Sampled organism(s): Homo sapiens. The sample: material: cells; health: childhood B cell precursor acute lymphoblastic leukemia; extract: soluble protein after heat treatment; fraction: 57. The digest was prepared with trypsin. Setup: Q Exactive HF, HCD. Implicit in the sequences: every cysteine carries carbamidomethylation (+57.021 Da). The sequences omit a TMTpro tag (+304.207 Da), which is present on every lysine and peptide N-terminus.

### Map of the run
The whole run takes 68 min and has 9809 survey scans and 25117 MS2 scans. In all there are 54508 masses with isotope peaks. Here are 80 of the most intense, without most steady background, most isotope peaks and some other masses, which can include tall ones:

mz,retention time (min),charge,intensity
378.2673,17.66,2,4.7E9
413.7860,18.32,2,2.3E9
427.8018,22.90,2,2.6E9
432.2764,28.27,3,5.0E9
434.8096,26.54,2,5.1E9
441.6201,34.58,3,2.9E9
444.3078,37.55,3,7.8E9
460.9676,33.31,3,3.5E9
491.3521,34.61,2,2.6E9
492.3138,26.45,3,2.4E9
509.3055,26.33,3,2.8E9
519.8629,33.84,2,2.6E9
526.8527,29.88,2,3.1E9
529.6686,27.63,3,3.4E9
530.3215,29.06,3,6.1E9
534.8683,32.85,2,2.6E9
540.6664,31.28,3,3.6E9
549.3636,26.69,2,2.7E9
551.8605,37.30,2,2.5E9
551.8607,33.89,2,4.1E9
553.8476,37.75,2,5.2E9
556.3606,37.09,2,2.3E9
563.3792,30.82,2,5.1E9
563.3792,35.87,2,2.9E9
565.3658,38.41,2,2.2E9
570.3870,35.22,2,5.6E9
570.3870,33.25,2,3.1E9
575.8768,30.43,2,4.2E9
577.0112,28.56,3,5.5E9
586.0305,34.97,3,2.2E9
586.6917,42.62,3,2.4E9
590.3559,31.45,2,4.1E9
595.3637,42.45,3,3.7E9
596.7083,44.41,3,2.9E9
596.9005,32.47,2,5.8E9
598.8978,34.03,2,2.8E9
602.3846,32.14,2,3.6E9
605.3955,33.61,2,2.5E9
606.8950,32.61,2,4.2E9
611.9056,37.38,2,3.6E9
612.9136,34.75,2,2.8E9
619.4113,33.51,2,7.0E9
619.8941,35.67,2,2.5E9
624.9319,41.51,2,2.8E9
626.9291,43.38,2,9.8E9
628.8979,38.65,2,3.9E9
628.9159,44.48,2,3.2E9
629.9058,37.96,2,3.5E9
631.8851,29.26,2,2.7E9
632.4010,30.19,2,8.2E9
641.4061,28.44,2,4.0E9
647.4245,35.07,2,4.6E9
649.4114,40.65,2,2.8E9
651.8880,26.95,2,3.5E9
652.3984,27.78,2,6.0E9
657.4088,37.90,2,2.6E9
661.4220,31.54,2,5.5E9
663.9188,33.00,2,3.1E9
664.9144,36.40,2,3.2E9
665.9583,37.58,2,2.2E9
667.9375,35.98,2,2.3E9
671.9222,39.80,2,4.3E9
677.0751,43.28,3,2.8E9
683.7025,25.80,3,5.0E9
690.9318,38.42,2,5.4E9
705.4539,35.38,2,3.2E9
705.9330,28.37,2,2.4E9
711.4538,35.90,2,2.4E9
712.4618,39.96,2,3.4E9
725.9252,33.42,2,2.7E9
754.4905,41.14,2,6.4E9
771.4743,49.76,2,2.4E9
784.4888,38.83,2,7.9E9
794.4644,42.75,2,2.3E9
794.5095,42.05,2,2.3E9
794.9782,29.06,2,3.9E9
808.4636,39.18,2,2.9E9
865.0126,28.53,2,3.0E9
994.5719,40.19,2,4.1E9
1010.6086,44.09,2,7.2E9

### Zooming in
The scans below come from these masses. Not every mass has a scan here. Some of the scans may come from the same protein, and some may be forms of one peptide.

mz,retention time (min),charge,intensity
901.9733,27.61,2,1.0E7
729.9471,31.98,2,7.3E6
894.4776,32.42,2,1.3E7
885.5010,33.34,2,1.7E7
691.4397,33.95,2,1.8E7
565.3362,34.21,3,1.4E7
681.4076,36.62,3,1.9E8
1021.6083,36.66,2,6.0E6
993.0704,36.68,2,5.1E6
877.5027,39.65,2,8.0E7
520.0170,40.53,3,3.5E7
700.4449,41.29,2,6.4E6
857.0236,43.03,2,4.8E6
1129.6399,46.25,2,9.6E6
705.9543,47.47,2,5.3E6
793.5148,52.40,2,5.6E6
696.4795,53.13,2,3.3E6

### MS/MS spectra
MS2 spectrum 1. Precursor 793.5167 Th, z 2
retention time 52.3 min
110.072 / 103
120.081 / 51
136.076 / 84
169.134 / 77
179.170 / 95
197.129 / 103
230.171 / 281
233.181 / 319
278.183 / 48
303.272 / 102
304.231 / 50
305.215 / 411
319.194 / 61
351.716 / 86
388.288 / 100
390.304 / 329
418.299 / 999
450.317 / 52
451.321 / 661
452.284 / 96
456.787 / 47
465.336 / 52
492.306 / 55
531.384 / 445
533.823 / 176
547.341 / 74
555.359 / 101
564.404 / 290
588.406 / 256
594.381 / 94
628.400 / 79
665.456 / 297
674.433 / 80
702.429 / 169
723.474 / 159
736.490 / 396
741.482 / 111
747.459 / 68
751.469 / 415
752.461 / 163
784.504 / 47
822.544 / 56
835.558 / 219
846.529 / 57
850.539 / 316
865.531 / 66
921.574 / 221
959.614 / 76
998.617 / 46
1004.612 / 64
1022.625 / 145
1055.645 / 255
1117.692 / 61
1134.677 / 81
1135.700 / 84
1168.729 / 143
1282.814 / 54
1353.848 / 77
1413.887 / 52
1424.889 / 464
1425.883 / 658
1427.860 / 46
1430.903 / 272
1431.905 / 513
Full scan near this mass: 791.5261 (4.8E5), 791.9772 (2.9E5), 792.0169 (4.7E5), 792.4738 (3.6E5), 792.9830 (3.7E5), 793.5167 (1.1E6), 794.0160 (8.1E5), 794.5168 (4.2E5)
Ranked matches:
#1 LLGYVATLK (confidence 0.99)
Protein: Cold shock domain-containing protein E1 (CSDE1, O75534)
Ion assignments:
451.321 → y1
564.404 → y2
665.456 → y3
736.490 → y4
835.558 → y5
998.617 → y6
1055.645 → y7
1168.729 → y8
418.299 → b1
531.384 → b2
588.406 → b3
751.469 → b4
850.539 → b5
921.574 → b6
1022.625 → b7
1135.700 → b8
1004.612 → b7-H2O
1117.692 → b8-H2O
390.304 → a1
723.474 → a4
822.544 → a5
784.504 → p-H2O^2+
136.076 → immonium Y
305.215 → cleaved tag

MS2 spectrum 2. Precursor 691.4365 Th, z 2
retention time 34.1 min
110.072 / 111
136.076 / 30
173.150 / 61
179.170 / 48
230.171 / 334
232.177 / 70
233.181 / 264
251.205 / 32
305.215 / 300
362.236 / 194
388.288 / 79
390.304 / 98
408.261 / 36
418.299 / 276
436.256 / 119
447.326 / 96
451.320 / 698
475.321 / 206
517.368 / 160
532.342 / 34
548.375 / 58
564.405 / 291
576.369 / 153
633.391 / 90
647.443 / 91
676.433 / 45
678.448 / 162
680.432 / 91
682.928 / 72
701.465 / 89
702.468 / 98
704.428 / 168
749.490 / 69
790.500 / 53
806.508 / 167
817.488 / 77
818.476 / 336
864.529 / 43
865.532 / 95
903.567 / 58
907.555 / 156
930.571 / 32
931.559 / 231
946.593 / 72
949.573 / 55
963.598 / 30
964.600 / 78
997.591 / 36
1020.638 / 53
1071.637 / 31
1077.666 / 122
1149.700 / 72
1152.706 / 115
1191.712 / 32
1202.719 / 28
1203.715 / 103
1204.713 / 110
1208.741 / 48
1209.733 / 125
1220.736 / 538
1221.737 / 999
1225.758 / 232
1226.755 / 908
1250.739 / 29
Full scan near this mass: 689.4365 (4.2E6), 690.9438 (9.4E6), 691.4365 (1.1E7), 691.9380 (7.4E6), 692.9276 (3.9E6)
Ranked matches:
#1 GLTGANIK (confidence 0.50)
#2 GLTGANLK (confidence 0.50)
Leucine and isoleucine cannot be told apart here.
Protein: Eukaryotic peptide chain release factor GTP-binding subunit ERF3B (GSPT2, Q8IYD1) (or a close relative)
Ion assignments under the best match:
451.320 → y1
564.405 → y2
678.448 → y3
749.490 → y4
806.508 → y5
907.555 → y6
1020.638 → y7
362.236 → b1
475.321 → b2
576.369 → b3
633.391 → b4
704.428 → b5
818.476 → b6
931.559 → b7
447.326 → a2
548.375 → a3
676.433 → a5
682.928 → p-NH3^2+
305.215 → cleaved tag

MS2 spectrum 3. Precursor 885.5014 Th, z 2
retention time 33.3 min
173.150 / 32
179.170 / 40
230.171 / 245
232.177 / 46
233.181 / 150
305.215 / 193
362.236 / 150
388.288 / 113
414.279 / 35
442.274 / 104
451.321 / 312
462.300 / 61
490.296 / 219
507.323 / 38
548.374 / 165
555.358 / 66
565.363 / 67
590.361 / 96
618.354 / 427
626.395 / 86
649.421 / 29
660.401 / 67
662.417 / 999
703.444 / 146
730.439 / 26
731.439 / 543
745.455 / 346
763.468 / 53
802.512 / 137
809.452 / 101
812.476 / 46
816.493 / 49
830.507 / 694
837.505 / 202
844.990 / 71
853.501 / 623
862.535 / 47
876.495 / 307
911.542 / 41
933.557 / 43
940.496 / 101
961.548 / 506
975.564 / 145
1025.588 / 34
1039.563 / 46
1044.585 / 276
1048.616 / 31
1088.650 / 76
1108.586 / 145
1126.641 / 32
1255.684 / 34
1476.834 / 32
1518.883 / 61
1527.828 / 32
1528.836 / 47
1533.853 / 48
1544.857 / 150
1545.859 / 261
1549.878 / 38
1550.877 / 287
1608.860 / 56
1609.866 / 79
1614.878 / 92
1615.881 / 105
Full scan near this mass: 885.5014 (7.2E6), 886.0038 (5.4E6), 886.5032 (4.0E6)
Ranked matches:
#1 GQQLVMM[Oxidation]PNK (confidence 0.99)
Protein: Eukaryotic peptide chain release factor GTP-binding subunit ERF3B (GSPT2, Q8IYD1) (or a close relative)
Ion assignments:
451.321 → y1
565.363 → y2
662.417 → y3
809.452 → y4
940.496 → y5
1039.563 → y6
362.236 → b1
490.296 → b2
618.354 → b3
731.439 → b4
830.507 → b5
961.548 → b6
1108.586 → b7
745.455 → y4-CH4SO
975.564 → y6-CH4SO
1088.650 → y7-CH4SO
1044.585 → b7-CH4SO
1255.684 → b9-CH4SO
462.300 → a2
590.361 → a3
703.444 → a4
802.512 → a5
933.557 → a6
853.501 → p-CH4SO^2+
876.495 → p-H2O^2+
305.215 → cleaved tag

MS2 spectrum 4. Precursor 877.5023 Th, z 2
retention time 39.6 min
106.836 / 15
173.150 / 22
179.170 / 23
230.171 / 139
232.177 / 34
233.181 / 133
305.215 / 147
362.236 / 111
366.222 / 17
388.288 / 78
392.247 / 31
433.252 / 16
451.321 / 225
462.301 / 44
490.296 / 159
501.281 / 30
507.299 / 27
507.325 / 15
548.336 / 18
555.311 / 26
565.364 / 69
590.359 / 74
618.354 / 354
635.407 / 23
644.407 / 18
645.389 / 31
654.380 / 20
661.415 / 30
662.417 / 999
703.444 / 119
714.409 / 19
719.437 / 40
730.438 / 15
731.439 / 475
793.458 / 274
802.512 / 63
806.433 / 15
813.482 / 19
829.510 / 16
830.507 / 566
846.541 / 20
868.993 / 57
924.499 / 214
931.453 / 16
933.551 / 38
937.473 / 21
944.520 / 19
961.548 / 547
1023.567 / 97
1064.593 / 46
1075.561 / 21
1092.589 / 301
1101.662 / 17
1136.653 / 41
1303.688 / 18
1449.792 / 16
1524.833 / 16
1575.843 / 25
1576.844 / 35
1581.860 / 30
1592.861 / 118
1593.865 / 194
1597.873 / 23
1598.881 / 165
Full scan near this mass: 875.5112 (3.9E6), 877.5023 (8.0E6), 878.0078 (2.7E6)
Compared with scan 3, this peptide measures about 16.00 Da lighter. The peaks in common include that scan's b2, b3, b4, b5, b6, y1, y2 and y3. Moved by the same mass: scan 3's b7 to 1092.589, y4 to 793.458, y5 to 924.499, y6 to 1023.567.
Ranked matches:
#1 GQQLVMMPNK (confidence 0.99)
Protein: Eukaryotic peptide chain release factor GTP-binding subunit ERF3B (GSPT2, Q8IYD1) (or a close relative)
Ion assignments:
451.321 → y1
565.364 → y2
662.417 → y3
793.458 → y4
924.499 → y5
1023.567 → y6
1136.653 → y7
362.236 → b1
490.296 → b2
618.354 → b3
731.439 → b4
830.507 → b5
961.548 → b6
1092.589 → b7
1303.688 → b9
548.336 → y2-NH3
644.407 → y3-H2O
645.389 → y3-NH3
714.409 → b4-NH3
813.482 → b5-NH3
944.520 → b6-NH3
1075.561 → b7-NH3
462.301 → a2
590.359 → a3
703.444 → a4
802.512 → a5
933.551 → a6
1064.593 → a7
868.993 → p-NH3^2+
305.215 → cleaved tag

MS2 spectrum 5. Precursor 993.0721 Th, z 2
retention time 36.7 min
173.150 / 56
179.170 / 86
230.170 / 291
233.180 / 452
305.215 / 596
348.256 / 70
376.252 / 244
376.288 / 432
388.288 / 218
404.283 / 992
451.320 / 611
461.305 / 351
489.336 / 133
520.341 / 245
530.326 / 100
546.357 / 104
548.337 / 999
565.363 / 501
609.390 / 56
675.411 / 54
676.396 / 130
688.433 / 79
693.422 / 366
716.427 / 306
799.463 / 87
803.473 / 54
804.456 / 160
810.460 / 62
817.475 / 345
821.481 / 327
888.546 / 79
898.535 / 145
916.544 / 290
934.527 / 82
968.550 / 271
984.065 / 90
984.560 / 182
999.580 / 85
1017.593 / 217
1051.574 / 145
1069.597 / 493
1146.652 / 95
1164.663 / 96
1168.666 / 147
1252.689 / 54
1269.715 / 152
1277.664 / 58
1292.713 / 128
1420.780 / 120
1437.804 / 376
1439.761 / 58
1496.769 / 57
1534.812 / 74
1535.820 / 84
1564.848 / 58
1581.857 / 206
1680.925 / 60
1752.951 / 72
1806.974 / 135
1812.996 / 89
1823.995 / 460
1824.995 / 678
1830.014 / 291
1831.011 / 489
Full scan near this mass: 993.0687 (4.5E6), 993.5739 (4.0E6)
Ranked matches:
#1 VGSPATVTFQQNK (confidence 0.99)
Protein: Nucleosome-remodeling factor subunit BPTF (BPTF, Q12830)
Ion assignments:
451.320 → y1
565.363 → y2
693.422 → y3
821.481 → y4
968.550 → y5
1069.597 → y6
1168.666 → y7
1269.715 → y8
1437.804 → y10
1581.857 → y12
404.283 → b1
461.305 → b2
548.337 → b3
716.427 → b5
817.475 → b6
916.544 → b7
1017.593 → b8
1164.663 → b9
1292.713 → b10
1420.780 → b11
1534.812 → b12
675.411 → y3-H2O
676.396 → y3-NH3
803.473 → y4-H2O
804.456 → y4-NH3
1252.689 → y8-NH3
530.326 → b3-H2O
799.463 → b6-H2O
898.535 → b7-H2O
999.580 → b8-H2O
1146.652 → b9-H2O
376.288 → a1
520.341 → a3
688.433 → a5
888.546 → a7
984.065 → p-H2O^2+
984.560 → p-NH3^2+
305.215 → cleaved tag
1535.820 → b12 M+1

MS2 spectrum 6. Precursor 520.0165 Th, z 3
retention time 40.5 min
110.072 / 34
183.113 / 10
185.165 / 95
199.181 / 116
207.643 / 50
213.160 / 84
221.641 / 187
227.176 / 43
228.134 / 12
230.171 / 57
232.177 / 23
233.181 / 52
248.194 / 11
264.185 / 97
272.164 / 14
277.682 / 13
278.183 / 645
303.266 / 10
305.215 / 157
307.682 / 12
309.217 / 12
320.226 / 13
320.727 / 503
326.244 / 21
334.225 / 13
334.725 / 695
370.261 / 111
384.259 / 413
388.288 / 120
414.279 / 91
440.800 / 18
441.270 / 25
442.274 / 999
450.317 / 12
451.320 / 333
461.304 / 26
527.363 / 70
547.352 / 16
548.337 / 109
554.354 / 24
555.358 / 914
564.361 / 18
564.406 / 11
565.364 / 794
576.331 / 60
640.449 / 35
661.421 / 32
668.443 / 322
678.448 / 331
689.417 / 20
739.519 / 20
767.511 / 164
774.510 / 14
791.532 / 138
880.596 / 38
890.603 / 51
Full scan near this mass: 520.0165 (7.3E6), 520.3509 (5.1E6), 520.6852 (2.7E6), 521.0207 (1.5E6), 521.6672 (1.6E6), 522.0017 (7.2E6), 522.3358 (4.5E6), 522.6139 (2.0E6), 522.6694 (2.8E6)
Ranked matches:
#1 HLIVLINK (confidence 0.99)
Protein: Eukaryotic peptide chain release factor GTP-binding subunit ERF3B (GSPT2, Q8IYD1) (or a close relative)
Ion assignments:
451.320 → y1
565.364 → y2
678.448 → y3
791.532 → y4
890.603 → y5
442.274 → b1
221.641 → b1^2+
555.358 → b2
278.183 → b2^2+
668.443 → b3
334.725 → b3^2+
767.511 → b4
384.259 → b4^2+
880.596 → b5
440.800 → b5^2+
547.352 → y2-H2O
548.337 → y2-NH3
661.421 → y3-NH3
774.510 → y4-NH3
414.279 → a1
527.363 → a2
640.449 → a3
739.519 → a4
185.165 → int. IV-CO
199.181 → int. LI-CO
213.160 → int. IV
227.176 → int. LI
228.134 → int. IN
326.244 → int. LIV
110.072 → immonium H
305.215 → cleaved tag

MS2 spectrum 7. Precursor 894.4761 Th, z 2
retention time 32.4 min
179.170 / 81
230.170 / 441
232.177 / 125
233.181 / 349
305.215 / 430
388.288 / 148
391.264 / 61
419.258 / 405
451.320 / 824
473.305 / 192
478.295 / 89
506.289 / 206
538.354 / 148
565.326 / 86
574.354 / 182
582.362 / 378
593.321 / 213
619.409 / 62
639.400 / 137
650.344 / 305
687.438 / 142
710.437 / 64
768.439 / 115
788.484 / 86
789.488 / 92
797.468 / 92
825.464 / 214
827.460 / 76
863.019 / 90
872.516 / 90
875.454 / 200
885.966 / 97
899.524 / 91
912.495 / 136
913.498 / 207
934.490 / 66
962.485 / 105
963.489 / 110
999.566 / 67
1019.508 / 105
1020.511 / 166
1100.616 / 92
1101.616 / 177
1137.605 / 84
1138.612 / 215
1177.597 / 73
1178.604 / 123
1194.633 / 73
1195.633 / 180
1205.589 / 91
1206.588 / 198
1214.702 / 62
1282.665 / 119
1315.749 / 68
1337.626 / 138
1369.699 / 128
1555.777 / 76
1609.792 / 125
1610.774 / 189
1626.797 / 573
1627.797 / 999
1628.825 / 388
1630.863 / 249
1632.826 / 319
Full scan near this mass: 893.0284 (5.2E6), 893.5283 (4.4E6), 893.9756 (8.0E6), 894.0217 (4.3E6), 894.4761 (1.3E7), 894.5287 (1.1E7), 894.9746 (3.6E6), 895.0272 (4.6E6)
Ranked matches:
#1 NSSGPQSGWMK selected as M+1 (confidence 0.99)
Protein: Protein SCAF11 (SCAF11, Q99590)
Ion assignments:
451.320 → y1
582.362 → y2
768.439 → y3
825.464 → y4
912.495 → y5
1137.605 → y7
1194.633 → y8
419.258 → b1
506.289 → b2
593.321 → b3
650.344 → b4
875.454 → b6
962.485 → b7
1019.508 → b8
1205.589 → b9
1177.597 → y8-NH3
391.264 → a1
478.295 → a2
565.326 → a3
934.490 → a7
305.215 → cleaved tag
913.498 → y5 M+1
963.489 → b7 M+1
1020.511 → b8 M+1
1138.612 → y7 M+1
1178.604 → y8-NH3 M+1
1195.633 → y8 M+1
1206.588 → b9 M+1

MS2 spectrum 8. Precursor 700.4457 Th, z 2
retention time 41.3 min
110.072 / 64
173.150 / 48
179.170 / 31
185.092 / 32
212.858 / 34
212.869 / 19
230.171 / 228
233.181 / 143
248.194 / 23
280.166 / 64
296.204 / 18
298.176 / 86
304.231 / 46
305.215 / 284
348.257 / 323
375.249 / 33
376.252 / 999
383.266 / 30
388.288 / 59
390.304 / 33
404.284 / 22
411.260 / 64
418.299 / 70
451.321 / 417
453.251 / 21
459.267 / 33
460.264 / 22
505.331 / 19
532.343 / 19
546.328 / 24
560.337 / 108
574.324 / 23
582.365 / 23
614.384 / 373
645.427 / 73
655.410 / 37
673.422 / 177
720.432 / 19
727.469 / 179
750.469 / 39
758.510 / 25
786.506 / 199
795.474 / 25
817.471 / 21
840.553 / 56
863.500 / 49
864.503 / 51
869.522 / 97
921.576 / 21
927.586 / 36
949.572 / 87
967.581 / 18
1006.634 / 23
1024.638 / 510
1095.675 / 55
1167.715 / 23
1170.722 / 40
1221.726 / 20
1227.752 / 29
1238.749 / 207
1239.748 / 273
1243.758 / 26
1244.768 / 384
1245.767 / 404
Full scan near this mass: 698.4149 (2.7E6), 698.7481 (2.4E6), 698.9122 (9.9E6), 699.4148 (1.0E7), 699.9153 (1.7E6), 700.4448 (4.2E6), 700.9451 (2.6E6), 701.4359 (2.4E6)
Ranked matches:
#1 APSLLYK (confidence 0.99)
Protein: Isoform 2 of Activating signal cointegrator 1 complex subunit 1 (ASCC1, Q8N9N2-2)
Ion assignments:
451.321 → y1
614.384 → y2
727.469 → y3
840.553 → y4
927.586 → y5
1024.638 → y6
376.252 → b1
560.337 → b3
673.422 → b4
786.506 → b5
949.572 → b6
1006.634 → y6-H2O
655.410 → b4-H2O
348.257 → a1
532.343 → a3
645.427 → a4
758.510 → a5
921.576 → a6
185.092 → int. PS
280.166 → int. PSL-H2O
298.176 → int. PSL
411.260 → int. PSLL
574.324 → int. PSLLY
305.215 → cleaved tag

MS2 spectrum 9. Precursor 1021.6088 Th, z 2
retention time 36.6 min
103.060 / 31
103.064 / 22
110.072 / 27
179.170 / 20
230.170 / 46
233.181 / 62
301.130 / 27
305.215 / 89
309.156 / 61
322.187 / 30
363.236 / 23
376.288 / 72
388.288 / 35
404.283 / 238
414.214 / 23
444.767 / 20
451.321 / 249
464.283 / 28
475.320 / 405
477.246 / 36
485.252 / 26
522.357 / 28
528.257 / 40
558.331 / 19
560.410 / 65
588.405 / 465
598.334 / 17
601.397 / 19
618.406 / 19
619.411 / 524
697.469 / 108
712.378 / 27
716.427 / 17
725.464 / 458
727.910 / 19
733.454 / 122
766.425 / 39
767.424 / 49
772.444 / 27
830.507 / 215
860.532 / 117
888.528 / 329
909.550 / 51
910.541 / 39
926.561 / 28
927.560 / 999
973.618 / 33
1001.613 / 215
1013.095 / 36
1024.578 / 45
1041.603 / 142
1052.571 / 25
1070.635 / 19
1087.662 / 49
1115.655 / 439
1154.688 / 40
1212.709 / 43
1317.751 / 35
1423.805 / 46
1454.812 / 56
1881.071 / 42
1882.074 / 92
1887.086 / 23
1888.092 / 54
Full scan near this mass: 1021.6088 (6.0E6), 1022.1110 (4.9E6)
Ranked matches:
#1 VAIHYINPPNPAK (confidence 0.99)
Protein: mRNA export factor RAE1 (RAE1, P78406)
Ion assignments:
451.321 → y1
522.357 → y2
619.411 → y3
733.454 → y4
830.507 → y5
927.560 → y6
464.283 → y6^2+
1041.603 → y7
1154.688 → y8
1317.751 → y9
1454.812 → y10
727.910 → y10^2+
404.283 → b1
475.320 → b2
588.405 → b3
725.464 → b4
888.528 → b5
1001.613 → b6
1115.655 → b7
558.331 → b7^2+
1212.709 → b8
1423.805 → b10
601.397 → y3-H2O
716.427 → y4-NH3
910.541 → y6-NH3
1024.578 → y7-NH3
376.288 → a1
560.410 → a3
697.469 → a4
860.532 → a5
973.618 → a6
1087.662 → a7
1013.095 → p-NH3^2+
301.130 → int. HY
309.156 → int. NPP
322.187 → int. AIH
414.214 → int. IHY
477.246 → int. PPNPA
485.252 → int. AIHY
528.257 → int. HYIN
110.072 → immonium H
305.215 → cleaved tag

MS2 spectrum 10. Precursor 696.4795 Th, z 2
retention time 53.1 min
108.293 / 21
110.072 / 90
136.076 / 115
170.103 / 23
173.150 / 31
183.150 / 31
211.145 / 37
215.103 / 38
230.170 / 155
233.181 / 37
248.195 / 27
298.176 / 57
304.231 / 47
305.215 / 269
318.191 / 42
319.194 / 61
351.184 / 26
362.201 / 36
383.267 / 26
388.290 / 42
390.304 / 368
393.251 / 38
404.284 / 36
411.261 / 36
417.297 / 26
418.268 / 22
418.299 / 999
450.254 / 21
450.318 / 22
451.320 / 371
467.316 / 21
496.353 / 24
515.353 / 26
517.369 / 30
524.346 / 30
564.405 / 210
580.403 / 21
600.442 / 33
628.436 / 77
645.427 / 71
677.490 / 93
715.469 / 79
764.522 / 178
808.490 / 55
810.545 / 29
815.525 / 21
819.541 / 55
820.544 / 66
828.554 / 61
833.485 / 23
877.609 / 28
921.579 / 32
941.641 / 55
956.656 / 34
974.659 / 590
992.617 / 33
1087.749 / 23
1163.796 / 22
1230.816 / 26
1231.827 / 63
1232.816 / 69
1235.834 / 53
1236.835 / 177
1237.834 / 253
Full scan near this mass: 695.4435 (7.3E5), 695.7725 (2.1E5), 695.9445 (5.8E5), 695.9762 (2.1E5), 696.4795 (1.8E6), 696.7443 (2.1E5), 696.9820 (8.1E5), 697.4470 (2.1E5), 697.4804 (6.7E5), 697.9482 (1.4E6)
Ranked matches:
#1 LPLSLLK (confidence 0.98)
Protein: U6 snRNA-associated Sm-like protein LSm4 (LSM4, Q9Y4Z0) (or a close relative)
Ion assignments:
451.320 → y1
564.405 → y2
677.490 → y3
764.522 → y4
877.609 → y5
974.659 → y6
418.299 → b1
515.353 → b2
628.436 → b3
715.469 → b4
828.554 → b5
941.641 → b6
956.656 → y6-H2O
810.545 → b5-H2O
390.304 → a1
600.442 → a3
183.150 → int. PL-CO
211.145 → int. PL
298.176 → int. PLS
411.261 → int. PLSL
524.346 → int. PLSLL
305.215 → cleaved tag
Probable second peptide in the scan: VIQYLAYVASSHK (3+, m/z 696.41): b2 517.369, b3 645.427, b4 808.490, y5 833.485, b5 921.579, b6 992.617

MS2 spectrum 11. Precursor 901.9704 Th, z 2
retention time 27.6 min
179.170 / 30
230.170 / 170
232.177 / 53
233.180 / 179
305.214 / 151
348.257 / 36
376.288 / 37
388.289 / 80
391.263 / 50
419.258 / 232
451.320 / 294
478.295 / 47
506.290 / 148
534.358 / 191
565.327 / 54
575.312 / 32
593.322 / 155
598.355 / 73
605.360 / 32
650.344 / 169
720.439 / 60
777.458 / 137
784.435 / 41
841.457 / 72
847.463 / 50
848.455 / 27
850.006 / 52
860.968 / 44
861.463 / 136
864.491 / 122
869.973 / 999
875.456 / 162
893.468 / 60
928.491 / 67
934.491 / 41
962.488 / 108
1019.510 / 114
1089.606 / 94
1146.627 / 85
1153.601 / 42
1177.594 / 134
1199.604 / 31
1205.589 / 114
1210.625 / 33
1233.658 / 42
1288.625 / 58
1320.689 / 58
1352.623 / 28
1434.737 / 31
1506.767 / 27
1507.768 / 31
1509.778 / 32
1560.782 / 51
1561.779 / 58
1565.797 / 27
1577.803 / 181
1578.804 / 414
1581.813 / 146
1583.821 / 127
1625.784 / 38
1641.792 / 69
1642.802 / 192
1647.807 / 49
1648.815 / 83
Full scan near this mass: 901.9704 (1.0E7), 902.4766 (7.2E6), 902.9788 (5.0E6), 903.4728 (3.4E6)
Ranked matches:
#1 NSSGPQSGWM[Oxidation]K (confidence 0.99)
Protein: Protein SCAF11 (SCAF11, Q99590)
Ion assignments:
451.320 → y1
598.355 → y2
784.435 → y3
841.457 → y4
928.491 → y5
1153.601 → y7
1210.625 → y8
419.258 → b1
506.290 → b2
593.322 → b3
650.344 → b4
875.456 → b6
962.488 → b7
1019.510 → b8
1205.589 → b9
1352.623 → b10
534.358 → y2-CH4SO
720.439 → y3-CH4SO
777.458 → y4-CH4SO
864.491 → y5-CH4SO
1089.606 → y7-CH4SO
1146.627 → y8-CH4SO
1233.658 → y9-CH4SO
1320.689 → y10-CH4SO
575.312 → b3-H2O
1288.625 → b10-CH4SO
391.263 → a1
478.295 → a2
565.327 → a3
847.463 → a6
934.491 → a7
1177.594 → a9
869.973 → p-CH4SO^2+
893.468 → p-NH3^2+
305.214 → cleaved tag

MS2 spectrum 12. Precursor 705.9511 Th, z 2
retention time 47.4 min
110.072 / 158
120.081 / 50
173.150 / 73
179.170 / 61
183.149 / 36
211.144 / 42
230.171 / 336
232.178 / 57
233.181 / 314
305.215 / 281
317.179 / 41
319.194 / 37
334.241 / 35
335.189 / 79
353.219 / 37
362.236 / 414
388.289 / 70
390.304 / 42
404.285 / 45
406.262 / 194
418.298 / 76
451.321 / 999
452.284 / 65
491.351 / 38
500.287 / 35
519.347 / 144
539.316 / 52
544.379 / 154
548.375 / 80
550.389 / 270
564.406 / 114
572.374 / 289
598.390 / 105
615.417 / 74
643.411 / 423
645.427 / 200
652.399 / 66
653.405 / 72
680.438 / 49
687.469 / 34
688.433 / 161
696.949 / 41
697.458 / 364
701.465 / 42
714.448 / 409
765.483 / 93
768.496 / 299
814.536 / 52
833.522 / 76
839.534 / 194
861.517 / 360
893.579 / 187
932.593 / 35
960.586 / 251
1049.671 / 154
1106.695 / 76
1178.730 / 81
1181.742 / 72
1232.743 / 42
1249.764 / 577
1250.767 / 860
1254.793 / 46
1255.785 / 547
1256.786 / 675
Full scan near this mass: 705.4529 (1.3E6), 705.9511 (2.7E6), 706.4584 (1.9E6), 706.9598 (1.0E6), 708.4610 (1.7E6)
Ranked matches:
#1 GPLAAFVK (confidence 0.99)
Protein: BLOC-3 complex member HPS1 (HPS1, Q92902)
Ion assignments:
451.321 → y1
550.389 → y2
697.458 → y3
768.496 → y4
839.534 → y5
1049.671 → y7
362.236 → b1
572.374 → b3
643.411 → b4
714.448 → b5
861.517 → b6
960.586 → b7
680.438 → y3-NH3
334.241 → a1
544.379 → a3
615.417 → a4
833.522 → a6
932.593 → a7
696.949 → p-H2O^2+
183.149 → int. PL-CO
211.144 → int. PL
353.219 → int. PLAA
500.287 → int. PLAAF
120.081 → immonium F
305.215 → cleaved tag

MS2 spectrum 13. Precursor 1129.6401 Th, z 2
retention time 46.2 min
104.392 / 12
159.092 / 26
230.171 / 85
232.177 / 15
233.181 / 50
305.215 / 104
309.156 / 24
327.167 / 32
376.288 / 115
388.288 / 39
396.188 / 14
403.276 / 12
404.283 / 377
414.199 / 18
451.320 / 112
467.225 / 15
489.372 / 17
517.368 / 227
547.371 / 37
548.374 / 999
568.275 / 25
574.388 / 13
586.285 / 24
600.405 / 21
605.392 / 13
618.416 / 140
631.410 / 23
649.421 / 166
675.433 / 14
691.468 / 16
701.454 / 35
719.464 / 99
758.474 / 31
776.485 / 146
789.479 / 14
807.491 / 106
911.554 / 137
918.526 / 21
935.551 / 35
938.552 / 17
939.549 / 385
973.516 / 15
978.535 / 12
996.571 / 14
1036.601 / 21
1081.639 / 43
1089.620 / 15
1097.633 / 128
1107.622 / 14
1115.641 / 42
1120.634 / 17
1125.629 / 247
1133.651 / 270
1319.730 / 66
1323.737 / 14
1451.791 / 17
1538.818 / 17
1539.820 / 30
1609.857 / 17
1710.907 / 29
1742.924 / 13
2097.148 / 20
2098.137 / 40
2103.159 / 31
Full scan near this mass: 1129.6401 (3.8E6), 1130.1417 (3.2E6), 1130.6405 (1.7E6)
Ranked matches:
#1 VLTTGYWPTQSATPK (confidence 0.99)
Protein: Cullin-3 (CUL3, Q13618)
Ion assignments:
451.320 → y1
548.374 → y2
649.421 → y3
807.491 → y5
935.551 → y6
1036.601 → y7
1133.651 → y8
1319.730 → y9
1539.820 → y11
404.283 → b1
517.368 → b2
618.416 → b3
719.464 → b4
776.485 → b5
939.549 → b6
1125.629 → b7
1323.737 → b9
1451.791 → b10
1538.818 → b11
1609.857 → b12
1710.907 → b13
631.410 → y3-H2O
789.479 → y5-H2O
918.526 → y6-NH3
1115.641 → y8-H2O
600.405 → b3-H2O
701.454 → b4-H2O
758.474 → b5-H2O
1107.622 → b7-H2O
376.288 → a1
489.372 → a2
691.468 → a4
911.554 → a6
1097.633 → a7
1120.634 → p-H2O^2+
309.156 → int. PTQ-H2O
327.167 → int. PTQ
414.199 → int. PTQS
586.285 → int. PTQSAT
159.092 → immonium W
305.215 → cleaved tag

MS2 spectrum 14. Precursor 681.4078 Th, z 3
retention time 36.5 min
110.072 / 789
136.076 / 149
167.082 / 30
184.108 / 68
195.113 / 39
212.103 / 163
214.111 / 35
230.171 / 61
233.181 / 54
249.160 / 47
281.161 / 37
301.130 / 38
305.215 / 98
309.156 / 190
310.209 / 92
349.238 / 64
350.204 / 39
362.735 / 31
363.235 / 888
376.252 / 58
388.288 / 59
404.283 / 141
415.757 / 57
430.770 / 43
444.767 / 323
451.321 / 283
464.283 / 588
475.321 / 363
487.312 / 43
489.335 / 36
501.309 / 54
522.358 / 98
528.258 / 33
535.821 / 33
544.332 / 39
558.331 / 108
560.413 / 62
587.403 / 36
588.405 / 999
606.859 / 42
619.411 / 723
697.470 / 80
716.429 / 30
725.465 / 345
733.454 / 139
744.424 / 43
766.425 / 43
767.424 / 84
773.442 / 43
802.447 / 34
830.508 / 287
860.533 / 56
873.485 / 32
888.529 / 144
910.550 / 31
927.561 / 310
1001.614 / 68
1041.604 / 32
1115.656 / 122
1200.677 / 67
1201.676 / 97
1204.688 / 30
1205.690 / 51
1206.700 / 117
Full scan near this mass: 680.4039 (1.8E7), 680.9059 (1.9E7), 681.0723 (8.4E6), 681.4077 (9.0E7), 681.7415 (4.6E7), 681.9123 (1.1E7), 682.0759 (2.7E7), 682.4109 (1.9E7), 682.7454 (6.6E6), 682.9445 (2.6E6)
Same neutral mass as scan 9, in a different charge state and at about the same time. Shared peaks include that scan's y1, y2, y3, y4, y5, y6, y6^2+ and y7.
Ranked matches:
#1 VAIHYINPPNPAK (confidence 0.99)
Protein: mRNA export factor RAE1 (RAE1, P78406)
Ion assignments:
451.321 → y1
522.358 → y2
619.411 → y3
310.209 → y3^2+
733.454 → y4
830.508 → y5
415.757 → y5^2+
927.561 → y6
464.283 → y6^2+
1041.604 → y7
404.283 → b1
475.321 → b2
588.405 → b3
725.465 → b4
363.235 → b4^2+
888.529 → b5
444.767 → b5^2+
1001.614 → b6
501.309 → b6^2+
1115.656 → b7
558.331 → b7^2+
606.859 → b8^2+
716.429 → y4-NH3
560.413 → a3
697.470 → a4
860.533 → a5
184.108 → int. NP-CO
195.113 → int. PP
212.103 → int. NP
301.130 → int. HY
309.156 → int. NPP
528.258 → int. HYIN
110.072 → immonium H
136.076 → immonium Y
305.215 → cleaved tag

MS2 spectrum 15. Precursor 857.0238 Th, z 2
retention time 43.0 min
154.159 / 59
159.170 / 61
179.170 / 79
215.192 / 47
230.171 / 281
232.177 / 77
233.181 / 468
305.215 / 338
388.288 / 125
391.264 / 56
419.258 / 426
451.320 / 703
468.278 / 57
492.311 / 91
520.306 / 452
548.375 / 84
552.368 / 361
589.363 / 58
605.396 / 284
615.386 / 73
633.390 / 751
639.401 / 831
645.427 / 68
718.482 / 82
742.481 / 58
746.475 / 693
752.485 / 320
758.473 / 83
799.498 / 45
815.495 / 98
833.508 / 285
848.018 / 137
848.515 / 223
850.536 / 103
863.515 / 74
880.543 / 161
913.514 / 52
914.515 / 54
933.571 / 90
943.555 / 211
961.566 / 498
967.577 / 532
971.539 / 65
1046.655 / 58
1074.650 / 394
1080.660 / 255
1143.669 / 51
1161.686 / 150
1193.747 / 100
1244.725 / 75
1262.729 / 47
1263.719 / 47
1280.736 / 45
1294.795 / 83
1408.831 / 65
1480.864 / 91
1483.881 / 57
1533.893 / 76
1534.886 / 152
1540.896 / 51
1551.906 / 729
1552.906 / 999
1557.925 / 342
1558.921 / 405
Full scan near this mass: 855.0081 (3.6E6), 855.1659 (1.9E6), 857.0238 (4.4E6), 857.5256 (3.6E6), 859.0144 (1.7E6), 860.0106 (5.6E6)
Ranked matches:
#1 NTLLSQISTK (confidence 0.99)
Protein: Golgin subfamily B member 1 (GOLGB1, Q14789)
Ion assignments:
451.320 → y1
552.368 → y2
639.401 → y3
752.485 → y4
880.543 → y5
967.577 → y6
1080.660 → y7
1193.747 → y8
1294.795 → y9
419.258 → b1
520.306 → b2
633.390 → b3
746.475 → b4
833.508 → b5
961.566 → b6
1074.650 → b7
1161.686 → b8
1262.729 → b9
863.515 → y5-NH3
815.495 → b5-H2O
943.555 → b6-H2O
1143.669 → b8-H2O
1244.725 → b9-H2O
391.264 → a1
492.311 → a2
605.396 → a3
718.482 → a4
933.571 → a6
1046.655 → a7
848.018 → p-H2O^2+
848.515 → p-NH3^2+
305.215 → cleaved tag

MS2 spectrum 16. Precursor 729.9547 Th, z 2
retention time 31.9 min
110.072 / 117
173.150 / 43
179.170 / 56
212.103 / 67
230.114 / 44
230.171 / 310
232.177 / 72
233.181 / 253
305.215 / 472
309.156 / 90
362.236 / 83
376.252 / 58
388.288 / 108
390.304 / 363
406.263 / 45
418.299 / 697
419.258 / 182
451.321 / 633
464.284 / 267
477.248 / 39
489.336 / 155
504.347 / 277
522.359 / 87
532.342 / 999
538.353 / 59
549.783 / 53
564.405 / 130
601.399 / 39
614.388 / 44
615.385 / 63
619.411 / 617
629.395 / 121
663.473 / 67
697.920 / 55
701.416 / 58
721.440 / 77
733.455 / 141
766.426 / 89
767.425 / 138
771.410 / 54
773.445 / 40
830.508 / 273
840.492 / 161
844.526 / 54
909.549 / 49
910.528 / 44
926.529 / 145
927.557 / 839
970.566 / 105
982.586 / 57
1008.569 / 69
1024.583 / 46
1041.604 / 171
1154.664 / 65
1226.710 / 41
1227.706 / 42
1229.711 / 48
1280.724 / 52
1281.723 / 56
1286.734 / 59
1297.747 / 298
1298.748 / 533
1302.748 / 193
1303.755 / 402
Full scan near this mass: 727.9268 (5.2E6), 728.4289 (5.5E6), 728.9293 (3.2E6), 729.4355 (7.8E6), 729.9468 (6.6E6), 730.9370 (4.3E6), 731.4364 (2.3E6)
Against scan 14, this peptide measures about 583.31 Da lighter. Recurring here: scan 14's y1, y2, y3, y4, y5, y6, y6^2+ and y7. Shifted by that mass: scan 14's b6 to 418.299 (b1 here), b7 to 532.342 (b2 here).
Ranked matches:
#1 INPPNPAK (confidence 0.99)
Protein: mRNA export factor RAE1 (RAE1, P78406)
Ion assignments:
451.321 → y1
522.359 → y2
619.411 → y3
733.455 → y4
830.508 → y5
927.557 → y6
464.284 → y6^2+
1041.604 → y7
418.299 → b1
532.342 → b2
629.395 → b3
840.492 → b5
910.528 → y6-NH3
1024.583 → y7-NH3
390.304 → a1
504.347 → a2
601.399 → a3
721.440 → p-NH3^2+
212.103 → int. NP
309.156 → int. NPP
477.248 → int. PPNPA
305.215 → cleaved tag

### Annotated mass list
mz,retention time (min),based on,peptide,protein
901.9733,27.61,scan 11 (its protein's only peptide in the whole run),NSSGPQSGWM[Oxidation]K,SCAF11 (rests on one peptide)
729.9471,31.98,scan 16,INPPNPAK,RAE1
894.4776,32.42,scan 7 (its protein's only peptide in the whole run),NSSGPQSGWMK selected as M+1,SCAF11 (rests on one peptide)
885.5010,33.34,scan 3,GQQLVMM[Oxidation]PNK,GSPT2 (or a close relative)
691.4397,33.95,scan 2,GLTGANIK (I or L uncertain),GSPT2 (or a close relative)
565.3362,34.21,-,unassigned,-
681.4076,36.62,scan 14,VAIHYINPPNPAK,RAE1
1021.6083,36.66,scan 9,VAIHYINPPNPAK,RAE1
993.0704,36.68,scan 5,VGSPATVTFQQNK,BPTF
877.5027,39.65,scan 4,GQQLVMMPNK,GSPT2 (or a close relative)
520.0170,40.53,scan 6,HLIVLINK,GSPT2 (or a close relative)
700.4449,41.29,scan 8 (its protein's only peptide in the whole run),APSLLYK,ASCC1 (rests on one peptide)
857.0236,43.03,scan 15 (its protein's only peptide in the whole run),NTLLSQISTK,GOLGB1 (rests on one peptide)
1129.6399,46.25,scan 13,VLTTGYWPTQSATPK,CUL3
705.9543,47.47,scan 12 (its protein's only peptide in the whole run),GPLAAFVK,HPS1 (rests on one peptide)
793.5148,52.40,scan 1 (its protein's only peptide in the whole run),LLGYVATLK,CSDE1 (rests on one peptide)
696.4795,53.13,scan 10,LPLSLLK,LSM4 (or a close relative)

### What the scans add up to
- Scans 2, 3, 4 and 6: 3 peptides of Eukaryotic peptide chain release factor GTP-binding subunit ERF3B (GSPT2, Q8IYD1). These scans cover residues 343-350, 392-399 and 458-467 of its 628 residues. Each could also come from a close relative.
- Scans 9, 14 and 16: 2 peptides of mRNA export factor RAE1 (RAE1, P78406). These scans cover residues 240-252 of its 368 residues.